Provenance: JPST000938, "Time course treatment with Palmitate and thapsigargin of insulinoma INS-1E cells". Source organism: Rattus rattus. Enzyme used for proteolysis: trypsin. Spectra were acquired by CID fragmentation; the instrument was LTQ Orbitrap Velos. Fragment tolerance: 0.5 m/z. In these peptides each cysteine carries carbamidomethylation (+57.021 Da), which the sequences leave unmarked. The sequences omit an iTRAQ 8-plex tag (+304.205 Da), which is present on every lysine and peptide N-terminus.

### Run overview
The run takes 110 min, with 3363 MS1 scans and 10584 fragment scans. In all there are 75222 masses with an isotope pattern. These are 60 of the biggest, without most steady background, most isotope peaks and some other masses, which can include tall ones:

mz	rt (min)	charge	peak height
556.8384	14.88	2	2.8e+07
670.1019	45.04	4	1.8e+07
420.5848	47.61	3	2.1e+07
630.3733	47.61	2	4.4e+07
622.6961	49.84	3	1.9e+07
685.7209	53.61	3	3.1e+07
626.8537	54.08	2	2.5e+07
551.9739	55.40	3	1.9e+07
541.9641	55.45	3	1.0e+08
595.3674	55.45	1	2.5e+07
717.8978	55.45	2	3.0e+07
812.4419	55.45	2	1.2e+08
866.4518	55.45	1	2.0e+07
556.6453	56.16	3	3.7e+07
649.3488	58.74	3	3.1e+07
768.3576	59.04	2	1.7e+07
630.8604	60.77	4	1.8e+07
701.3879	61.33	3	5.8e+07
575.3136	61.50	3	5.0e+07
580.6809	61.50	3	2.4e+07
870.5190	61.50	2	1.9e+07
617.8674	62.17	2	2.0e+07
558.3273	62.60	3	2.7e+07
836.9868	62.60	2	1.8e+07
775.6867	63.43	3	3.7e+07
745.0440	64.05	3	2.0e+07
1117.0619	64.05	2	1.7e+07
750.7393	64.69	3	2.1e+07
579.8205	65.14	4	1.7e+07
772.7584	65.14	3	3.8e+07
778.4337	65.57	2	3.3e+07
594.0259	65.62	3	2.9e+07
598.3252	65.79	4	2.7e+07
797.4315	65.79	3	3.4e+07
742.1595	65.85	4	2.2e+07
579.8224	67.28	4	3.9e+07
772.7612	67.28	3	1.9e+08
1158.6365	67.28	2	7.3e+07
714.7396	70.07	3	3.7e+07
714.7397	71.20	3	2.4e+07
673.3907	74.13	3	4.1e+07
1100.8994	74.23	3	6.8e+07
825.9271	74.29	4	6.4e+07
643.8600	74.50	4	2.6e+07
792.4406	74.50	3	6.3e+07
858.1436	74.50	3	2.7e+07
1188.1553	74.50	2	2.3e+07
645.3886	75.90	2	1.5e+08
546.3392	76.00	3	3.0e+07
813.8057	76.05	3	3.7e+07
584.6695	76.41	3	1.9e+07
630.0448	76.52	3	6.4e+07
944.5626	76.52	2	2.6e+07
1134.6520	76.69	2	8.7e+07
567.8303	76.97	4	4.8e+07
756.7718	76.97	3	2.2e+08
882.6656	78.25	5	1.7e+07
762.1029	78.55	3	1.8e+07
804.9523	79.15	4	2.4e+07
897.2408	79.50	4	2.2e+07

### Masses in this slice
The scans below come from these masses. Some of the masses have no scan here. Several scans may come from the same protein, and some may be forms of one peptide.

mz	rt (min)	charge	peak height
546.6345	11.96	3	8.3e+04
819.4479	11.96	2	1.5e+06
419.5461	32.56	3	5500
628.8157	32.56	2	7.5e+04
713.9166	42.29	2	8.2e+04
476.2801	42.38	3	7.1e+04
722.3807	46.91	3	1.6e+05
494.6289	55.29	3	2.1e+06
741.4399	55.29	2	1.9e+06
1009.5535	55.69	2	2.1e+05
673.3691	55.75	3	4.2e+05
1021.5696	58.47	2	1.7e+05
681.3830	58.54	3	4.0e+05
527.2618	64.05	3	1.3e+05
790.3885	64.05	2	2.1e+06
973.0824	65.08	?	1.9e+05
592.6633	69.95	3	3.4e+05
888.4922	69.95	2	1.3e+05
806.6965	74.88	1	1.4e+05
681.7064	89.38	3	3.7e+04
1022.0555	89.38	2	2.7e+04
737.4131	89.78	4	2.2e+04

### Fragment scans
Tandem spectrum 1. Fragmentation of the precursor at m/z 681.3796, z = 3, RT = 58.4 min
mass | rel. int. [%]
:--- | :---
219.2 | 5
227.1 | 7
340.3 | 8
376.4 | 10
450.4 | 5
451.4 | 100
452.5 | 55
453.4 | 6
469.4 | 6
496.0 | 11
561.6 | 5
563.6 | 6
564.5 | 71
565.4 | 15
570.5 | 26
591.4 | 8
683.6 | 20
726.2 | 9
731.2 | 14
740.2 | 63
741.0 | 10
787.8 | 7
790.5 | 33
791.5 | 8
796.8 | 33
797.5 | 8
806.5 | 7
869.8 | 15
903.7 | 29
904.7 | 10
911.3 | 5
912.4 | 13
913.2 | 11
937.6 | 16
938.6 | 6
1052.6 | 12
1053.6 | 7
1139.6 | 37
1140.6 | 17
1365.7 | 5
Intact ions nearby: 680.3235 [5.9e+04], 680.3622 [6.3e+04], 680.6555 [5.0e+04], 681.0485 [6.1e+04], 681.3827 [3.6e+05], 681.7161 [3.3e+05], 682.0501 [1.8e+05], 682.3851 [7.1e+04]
Possible sequences:
- ATNAQFDSPEILK [99%]
Source protein: Tubulin gamma complex component 3 (Tubgcp3, A0A8I6GLP6, Rattus norvegicus)
What each peak is:
376.4,b1
451.4,y1
469.4,b6++
496.0,y6++
561.6,b8-H2O++
564.5,y2
565.4,y2 13C
570.5,b8++
591.4,b3
683.6,b10++
726.2,y10++
731.2,b11-H2O++
740.2,b11++
790.5,b5
791.5,b5 13C
796.8,b12++
806.5,y4
903.7,y5
904.7,y5 13C
937.6,b6
938.6,b6 13C
1052.6,b7
1053.6,b7 13C
1139.6,b8
1140.6,b8 13C
1365.7,b10

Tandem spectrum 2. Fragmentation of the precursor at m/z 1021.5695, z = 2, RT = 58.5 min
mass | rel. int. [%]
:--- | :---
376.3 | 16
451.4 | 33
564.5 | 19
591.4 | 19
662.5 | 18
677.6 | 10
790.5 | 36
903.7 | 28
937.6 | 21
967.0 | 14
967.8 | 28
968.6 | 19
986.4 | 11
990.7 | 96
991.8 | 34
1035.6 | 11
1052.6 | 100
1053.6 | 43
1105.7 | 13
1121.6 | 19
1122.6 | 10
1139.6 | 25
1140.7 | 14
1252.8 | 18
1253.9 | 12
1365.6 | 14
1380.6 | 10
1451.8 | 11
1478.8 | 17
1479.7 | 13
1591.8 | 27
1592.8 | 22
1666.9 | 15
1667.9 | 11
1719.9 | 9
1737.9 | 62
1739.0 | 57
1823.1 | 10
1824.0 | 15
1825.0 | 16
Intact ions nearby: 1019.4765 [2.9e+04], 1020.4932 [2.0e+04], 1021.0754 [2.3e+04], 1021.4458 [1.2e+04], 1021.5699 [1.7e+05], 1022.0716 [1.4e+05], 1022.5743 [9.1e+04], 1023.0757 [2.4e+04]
The same neutral mass as scan 1, in a different charge state and at about the same time. Shared peaks include scan 1's b5, b6, b7, b8, b10, y1, y2 and y5.
Possible sequences:
- ATNAQFDSPEILK [99%]
Source protein: Tubulin gamma complex component 3 (Tubgcp3, A0A8I6GLP6, Rattus norvegicus)
What each peak is:
376.3,b1
451.4,y1
564.5,y2
591.4,b3
662.5,b4
677.6,y3
790.5,b5
903.7,y5
937.6,b6
990.7,y6
991.8,y6 13C
1035.6,b7-NH3
1052.6,b7
1053.6,b7 13C
1105.7,y7
1121.6,b8-H2O
1139.6,b8
1140.7,b8 13C
1252.8,y8
1253.9,y8 13C
1365.6,b10
1451.8,y10
1478.8,b11
1479.7,b11 13C
1591.8,b12
1592.8,b12 13C
1666.9,y12
1667.9,y12 13C

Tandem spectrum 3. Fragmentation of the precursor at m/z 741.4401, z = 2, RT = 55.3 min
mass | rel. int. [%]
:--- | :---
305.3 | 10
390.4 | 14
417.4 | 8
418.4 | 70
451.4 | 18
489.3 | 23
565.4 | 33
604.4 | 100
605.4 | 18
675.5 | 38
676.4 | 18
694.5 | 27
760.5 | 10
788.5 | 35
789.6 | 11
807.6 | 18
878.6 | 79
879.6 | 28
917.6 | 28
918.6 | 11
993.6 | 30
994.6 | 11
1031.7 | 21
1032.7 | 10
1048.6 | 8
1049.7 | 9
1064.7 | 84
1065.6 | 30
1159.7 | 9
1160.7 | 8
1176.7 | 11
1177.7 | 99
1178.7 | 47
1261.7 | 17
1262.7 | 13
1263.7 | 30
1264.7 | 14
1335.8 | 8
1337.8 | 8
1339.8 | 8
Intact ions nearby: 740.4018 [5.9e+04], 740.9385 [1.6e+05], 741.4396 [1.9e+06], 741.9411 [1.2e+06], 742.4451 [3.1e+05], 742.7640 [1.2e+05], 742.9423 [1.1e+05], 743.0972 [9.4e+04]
Possible sequences:
- IADAIENK [99%]
Source protein: G protein nucleolar 3 like (Gnl3l, D3ZMZ9, Rattus norvegicus)
What each peak is:
390.4,a1
418.4,b1
451.4,y1
489.3,b2
565.4,y2
604.4,b3
605.4,b3 13C
675.5,b4
694.5,y3
760.5,a5
788.5,b5
807.6,y4
878.6,y5
879.6,y5 13C
917.6,b6
918.6,b6 13C
993.6,y6
994.6,y6 13C
1031.7,b7
1032.7,b7 13C
1064.7,y7
1065.6,y7 13C

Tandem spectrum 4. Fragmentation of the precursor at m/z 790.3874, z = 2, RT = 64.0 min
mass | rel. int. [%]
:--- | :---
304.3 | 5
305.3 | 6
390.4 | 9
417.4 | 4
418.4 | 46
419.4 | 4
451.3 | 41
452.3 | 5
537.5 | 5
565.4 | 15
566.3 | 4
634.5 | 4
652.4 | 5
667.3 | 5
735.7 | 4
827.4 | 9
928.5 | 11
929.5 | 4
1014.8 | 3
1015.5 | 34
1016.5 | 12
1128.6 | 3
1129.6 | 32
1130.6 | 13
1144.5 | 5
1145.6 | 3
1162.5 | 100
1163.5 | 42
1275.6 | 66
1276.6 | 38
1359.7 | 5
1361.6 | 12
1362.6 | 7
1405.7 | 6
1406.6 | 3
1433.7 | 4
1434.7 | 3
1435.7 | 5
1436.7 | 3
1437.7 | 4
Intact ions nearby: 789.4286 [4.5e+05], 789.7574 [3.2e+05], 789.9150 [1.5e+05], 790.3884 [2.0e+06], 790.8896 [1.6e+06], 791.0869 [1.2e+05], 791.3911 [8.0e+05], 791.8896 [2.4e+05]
Possible sequences:
- IFSTCTDFER [99%]
Source protein: Auxilin (Dnajc6, A0A8I6AMT9, Rattus norvegicus)
What each peak is:
304.3,y2
390.4,a1
418.4,b1
419.4,b1 13C
451.3,y3
452.3,y3 13C
537.5,a2
565.4,b2
566.3,y4
634.5,b3-H2O
652.4,b3
667.3,y5
827.4,y6
928.5,y7
929.5,y7 13C
1015.5,y8
1016.5,y8 13C
1129.6,b7
1130.6,b7 13C
1144.5,y9-H2O
1162.5,y9
1163.5,y9 13C
1405.7,b9
1406.6,b9 13C

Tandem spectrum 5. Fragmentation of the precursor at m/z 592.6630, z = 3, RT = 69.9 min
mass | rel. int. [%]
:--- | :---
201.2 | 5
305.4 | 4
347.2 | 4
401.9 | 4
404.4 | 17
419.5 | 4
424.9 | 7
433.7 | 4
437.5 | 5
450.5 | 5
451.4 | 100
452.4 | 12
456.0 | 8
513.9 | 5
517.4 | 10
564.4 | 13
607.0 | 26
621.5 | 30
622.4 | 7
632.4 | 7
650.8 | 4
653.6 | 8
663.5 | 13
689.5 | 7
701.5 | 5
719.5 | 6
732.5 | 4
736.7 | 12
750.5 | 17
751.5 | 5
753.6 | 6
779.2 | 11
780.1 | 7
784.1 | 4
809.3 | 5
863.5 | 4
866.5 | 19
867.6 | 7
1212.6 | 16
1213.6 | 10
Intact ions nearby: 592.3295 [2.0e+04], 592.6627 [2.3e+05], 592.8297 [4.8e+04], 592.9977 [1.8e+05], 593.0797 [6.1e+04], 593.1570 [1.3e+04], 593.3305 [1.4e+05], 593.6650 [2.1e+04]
Possible sequences:
- VLDSFCEGLK [99%]
Source protein: Hemoglobin fetal subunit beta (P02081, Bos taurus) (or a close relative), a common contaminant
What each peak is:
404.4,b1
424.9,b5-H2O++
433.7,b5++
451.4,y1
452.4,y1 13C
456.0,y5++
513.9,b6++
517.4,b2
564.4,y2
607.0,b8++
621.5,y3
622.4,y3 13C
632.4,b3
663.5,b9++
701.5,b4-H2O
719.5,b4
732.5,y4-H2O
750.5,y4
751.5,y4 13C
866.5,b5
867.6,b5 13C
1212.6,b8
1213.6,b8 13C

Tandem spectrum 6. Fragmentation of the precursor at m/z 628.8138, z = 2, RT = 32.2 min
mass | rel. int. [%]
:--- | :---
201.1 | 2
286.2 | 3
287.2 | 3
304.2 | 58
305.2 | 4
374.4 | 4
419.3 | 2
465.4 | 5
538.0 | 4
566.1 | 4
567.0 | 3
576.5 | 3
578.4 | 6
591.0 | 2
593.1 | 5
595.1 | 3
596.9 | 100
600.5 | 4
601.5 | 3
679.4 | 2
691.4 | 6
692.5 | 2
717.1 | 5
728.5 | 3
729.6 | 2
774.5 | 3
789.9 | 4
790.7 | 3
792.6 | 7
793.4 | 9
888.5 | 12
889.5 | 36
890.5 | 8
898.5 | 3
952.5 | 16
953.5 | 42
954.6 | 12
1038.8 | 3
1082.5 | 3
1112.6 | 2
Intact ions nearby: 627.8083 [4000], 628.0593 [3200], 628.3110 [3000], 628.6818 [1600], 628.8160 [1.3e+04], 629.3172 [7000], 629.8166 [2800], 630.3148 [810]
Possible sequences:
- CILM(+15.99)DER [99%]
Source protein: Ubiquitin carboxyl-terminal hydrolase 34 (Usp34, A0A8I5ZVK3, Rattus norvegicus)
What each peak is:
286.2,y2-H2O
304.2,y2
419.3,y3
465.4,b1
578.4,b2
679.4,y5
691.4,b3
692.5,b3 13C
774.5,y6-H2O
792.6,y6
953.5,b5
954.6,b5 13C
1082.5,b6

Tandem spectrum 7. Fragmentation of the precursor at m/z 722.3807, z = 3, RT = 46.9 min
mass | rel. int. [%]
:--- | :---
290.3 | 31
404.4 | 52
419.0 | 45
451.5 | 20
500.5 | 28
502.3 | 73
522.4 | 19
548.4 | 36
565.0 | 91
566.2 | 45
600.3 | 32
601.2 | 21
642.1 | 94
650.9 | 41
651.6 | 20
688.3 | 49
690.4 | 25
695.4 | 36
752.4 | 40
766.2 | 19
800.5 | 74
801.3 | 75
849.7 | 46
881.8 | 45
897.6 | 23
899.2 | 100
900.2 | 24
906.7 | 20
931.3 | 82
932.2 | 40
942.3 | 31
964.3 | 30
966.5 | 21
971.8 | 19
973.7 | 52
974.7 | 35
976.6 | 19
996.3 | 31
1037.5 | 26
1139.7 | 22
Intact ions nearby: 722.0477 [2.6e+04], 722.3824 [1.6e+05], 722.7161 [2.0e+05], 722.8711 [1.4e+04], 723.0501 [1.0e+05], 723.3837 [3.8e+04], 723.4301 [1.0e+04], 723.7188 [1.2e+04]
Possible sequences:
- VKYEATIADM(+15.99)EDR [99%]
Source protein: Myosin heavy chain 14 (Myh14, A0A8I6A9A3, Rattus norvegicus)
What each peak is:
290.3,y2
404.4,b1
419.0,b2++ or y3
500.5,b3++
565.0,b4++
650.9,b6++
752.4,y6
800.5,b9++
881.8,y12++
966.5,y8
971.8,a3
996.3,b12++
1037.5,y9

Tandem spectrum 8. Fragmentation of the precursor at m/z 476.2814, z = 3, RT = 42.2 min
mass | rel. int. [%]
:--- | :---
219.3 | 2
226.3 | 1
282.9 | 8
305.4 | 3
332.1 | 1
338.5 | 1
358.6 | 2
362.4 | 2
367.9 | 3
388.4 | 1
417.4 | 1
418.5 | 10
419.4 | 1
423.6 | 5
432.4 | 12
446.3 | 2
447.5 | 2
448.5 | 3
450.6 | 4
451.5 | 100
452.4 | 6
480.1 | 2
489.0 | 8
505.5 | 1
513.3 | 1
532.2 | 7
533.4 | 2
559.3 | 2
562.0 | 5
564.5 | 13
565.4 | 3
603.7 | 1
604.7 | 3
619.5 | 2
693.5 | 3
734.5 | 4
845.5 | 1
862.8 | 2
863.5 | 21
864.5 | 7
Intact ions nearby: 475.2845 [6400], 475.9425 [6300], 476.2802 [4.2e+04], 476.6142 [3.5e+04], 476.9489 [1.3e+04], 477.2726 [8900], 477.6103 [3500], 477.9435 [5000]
Possible sequences:
- LSNDEIK [99%]
Source protein: Disheveled-associated activator of morphogenesis 1 (Daam1, A0A8I6GM04, Rattus norvegicus)
What each peak is:
282.9,y2++
367.9,b4++
418.5,b1
419.4,b1 13C
432.4,b5++
451.5,y1
452.4,y1 13C
489.0,b6++
564.5,y2
565.4,y2 13C
619.5,b3
693.5,y3
734.5,b4
863.5,b5
864.5,b5 13C

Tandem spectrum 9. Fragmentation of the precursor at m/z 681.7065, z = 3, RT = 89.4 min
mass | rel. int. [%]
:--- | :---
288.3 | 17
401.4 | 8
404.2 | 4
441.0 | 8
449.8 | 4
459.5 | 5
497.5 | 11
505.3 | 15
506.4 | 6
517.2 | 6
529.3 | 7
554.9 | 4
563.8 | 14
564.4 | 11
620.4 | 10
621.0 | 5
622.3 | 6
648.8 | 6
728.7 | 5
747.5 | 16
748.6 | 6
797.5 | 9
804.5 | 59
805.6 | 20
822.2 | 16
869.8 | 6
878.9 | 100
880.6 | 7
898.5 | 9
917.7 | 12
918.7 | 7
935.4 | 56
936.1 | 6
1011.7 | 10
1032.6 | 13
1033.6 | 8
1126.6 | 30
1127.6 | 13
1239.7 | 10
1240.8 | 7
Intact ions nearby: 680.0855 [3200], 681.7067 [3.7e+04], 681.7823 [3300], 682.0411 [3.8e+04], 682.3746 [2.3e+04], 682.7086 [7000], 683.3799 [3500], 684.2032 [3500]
Possible sequences:
- TVYETLDIGW(+31.99)QLLR [90%]
Source protein: V-type proton ATPase subunit B, brain isoform (Atp6v1b2, P62815, Rattus norvegicus)
What each peak is:
288.3,y2
401.4,y3
449.8,b5++
459.5,y7++
505.3,b2
506.4,b2 13C
517.2,y8++
529.3,y4
554.9,b7-H2O++
563.8,b7++
620.4,b8++
648.8,b9++
747.5,y5
748.6,y5 13C
797.5,b4
804.5,y6
805.6,y6 13C
822.2,b11++
878.9,b12++
880.6,b5-H2O
898.5,b5
917.7,y7
918.7,y7 13C
935.4,b13++
1011.7,b6
1032.6,y8
1033.6,y8 13C
1126.6,b7
1127.6,b7 13C
1239.7,b8
1240.8,b8 13C

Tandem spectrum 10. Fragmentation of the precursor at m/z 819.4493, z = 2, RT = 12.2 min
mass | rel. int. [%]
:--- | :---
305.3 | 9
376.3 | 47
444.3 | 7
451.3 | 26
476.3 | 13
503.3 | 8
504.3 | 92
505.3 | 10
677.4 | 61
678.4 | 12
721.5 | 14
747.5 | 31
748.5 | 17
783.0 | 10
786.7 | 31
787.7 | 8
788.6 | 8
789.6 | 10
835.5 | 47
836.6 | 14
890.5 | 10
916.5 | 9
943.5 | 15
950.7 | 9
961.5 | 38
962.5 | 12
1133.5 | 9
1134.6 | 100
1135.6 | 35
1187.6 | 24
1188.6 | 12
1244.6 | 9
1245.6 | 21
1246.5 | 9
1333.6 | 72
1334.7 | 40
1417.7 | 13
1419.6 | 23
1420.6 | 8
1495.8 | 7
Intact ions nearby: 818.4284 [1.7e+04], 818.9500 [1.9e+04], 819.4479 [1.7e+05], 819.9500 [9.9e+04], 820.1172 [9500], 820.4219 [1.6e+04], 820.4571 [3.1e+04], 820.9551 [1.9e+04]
Possible sequences:
- AQPSDSAPEK [99%]
Source protein: Myc box-dependent-interacting protein 1 (Bin1, O08839, Rattus norvegicus)
What each peak is:
376.3,b1
451.3,y1
476.3,a2
504.3,b2
505.3,b2 13C
677.4,y3
678.4,y3 13C
748.5,y4
835.5,y5
836.6,y5 13C
890.5,b6
943.5,b7-H2O
950.7,y6
961.5,b7
962.5,b7 13C
1134.6,y8
1135.6,y8 13C
1187.6,b9
1188.6,b9 13C
1244.6,y9-H2O
1245.6,y9-NH3
1246.5,y9-NH3 13C

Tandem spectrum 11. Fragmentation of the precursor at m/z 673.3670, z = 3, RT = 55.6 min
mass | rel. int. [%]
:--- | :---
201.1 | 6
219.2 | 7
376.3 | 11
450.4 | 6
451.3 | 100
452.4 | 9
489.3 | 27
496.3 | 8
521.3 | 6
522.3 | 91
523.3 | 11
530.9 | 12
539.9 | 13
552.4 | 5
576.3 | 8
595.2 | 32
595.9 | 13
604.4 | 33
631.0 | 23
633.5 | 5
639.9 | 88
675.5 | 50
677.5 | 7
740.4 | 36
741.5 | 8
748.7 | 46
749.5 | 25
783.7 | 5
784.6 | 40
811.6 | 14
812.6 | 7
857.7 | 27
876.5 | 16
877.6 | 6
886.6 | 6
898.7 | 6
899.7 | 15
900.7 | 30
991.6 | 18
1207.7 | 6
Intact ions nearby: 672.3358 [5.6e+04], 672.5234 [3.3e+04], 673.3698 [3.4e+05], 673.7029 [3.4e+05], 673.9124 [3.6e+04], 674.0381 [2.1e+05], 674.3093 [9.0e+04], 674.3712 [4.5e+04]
Possible sequences:
- ALSTAQDSEAAFAK [90%]
Source protein: Telomeric repeat-binding factor (Terf2, D3ZJF7, Rattus norvegicus)
What each peak is:
376.3,b1
451.3,y1
452.4,y1 13C
489.3,b2
496.3,b7++
522.3,y2
523.3,y2 13C
530.9,b8-H2O++
539.9,b8++
576.3,b3
595.2,b9-H2O++
604.4,b9++
631.0,b10-H2O++
639.9,b10++
675.5,b11++
677.5,b4
740.4,y4
741.5,y4 13C
748.7,b12++
784.6,b13++
811.6,y5
812.6,y5 13C
876.5,b6
877.6,b6 13C
991.6,b7
1207.7,b9

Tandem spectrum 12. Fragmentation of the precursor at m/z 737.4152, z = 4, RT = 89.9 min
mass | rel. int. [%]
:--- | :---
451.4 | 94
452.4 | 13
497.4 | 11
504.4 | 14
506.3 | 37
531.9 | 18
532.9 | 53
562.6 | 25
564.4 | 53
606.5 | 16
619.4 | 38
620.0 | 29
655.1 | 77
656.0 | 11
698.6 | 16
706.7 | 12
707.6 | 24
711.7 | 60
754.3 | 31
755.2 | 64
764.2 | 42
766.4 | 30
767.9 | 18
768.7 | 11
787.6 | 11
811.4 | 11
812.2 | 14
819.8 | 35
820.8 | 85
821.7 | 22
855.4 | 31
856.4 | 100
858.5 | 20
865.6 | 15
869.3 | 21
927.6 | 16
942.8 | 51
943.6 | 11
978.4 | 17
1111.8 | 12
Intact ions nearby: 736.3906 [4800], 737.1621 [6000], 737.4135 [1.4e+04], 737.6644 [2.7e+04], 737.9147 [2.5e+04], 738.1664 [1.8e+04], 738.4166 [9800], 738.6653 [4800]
Possible sequences: unassigned

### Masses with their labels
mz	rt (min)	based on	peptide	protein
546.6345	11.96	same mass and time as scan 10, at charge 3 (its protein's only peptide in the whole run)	AQPSDSAPEK	Bin1 (rests on one peptide)
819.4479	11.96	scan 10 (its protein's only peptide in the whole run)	AQPSDSAPEK	Bin1 (rests on one peptide)
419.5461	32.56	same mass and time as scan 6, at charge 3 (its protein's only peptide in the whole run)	CILM(+15.99)DER	Usp34 (rests on one peptide)
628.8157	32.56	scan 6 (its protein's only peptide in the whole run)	CILM(+15.99)DER	Usp34 (rests on one peptide)
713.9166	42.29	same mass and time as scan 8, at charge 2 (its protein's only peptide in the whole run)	LSNDEIK	Daam1 (rests on one peptide)
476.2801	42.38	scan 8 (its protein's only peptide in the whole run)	LSNDEIK	Daam1 (rests on one peptide)
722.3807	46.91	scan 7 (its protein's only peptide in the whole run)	VKYEATIADM(+15.99)EDR	Myh14 (rests on one peptide)
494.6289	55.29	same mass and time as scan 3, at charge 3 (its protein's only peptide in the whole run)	IADAIENK	Gnl3l (rests on one peptide)
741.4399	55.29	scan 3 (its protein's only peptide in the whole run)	IADAIENK	Gnl3l (rests on one peptide)
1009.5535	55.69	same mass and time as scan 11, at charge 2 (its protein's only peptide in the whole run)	ALSTAQDSEAAFAK	Terf2 (rests on one peptide)
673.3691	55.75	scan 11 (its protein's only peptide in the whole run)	ALSTAQDSEAAFAK	Terf2 (rests on one peptide)
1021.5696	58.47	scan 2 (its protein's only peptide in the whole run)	ATNAQFDSPEILK	Tubgcp3 (rests on one peptide)
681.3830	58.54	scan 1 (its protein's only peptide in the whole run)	ATNAQFDSPEILK	Tubgcp3 (rests on one peptide)
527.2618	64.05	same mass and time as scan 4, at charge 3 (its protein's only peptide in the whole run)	IFSTCTDFER	Dnajc6 (rests on one peptide)
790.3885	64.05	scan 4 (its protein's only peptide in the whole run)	IFSTCTDFER	Dnajc6 (rests on one peptide)
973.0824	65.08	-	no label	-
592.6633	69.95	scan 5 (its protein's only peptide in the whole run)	VLDSFCEGLK	Hemoglobin fetal subunit beta (P02081) of Bos taurus (or a close relative), a contaminant (rests on one peptide)
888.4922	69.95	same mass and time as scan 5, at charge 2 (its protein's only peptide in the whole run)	VLDSFCEGLK	Hemoglobin fetal subunit beta (P02081) of Bos taurus (or a close relative), a contaminant (rests on one peptide)
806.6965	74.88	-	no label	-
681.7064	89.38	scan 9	TVYETLDIGW(+31.99)QLLR	Atp6v1b2
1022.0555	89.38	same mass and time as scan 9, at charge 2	TVYETLDIGW(+31.99)QLLR	Atp6v1b2
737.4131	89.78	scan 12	no label	-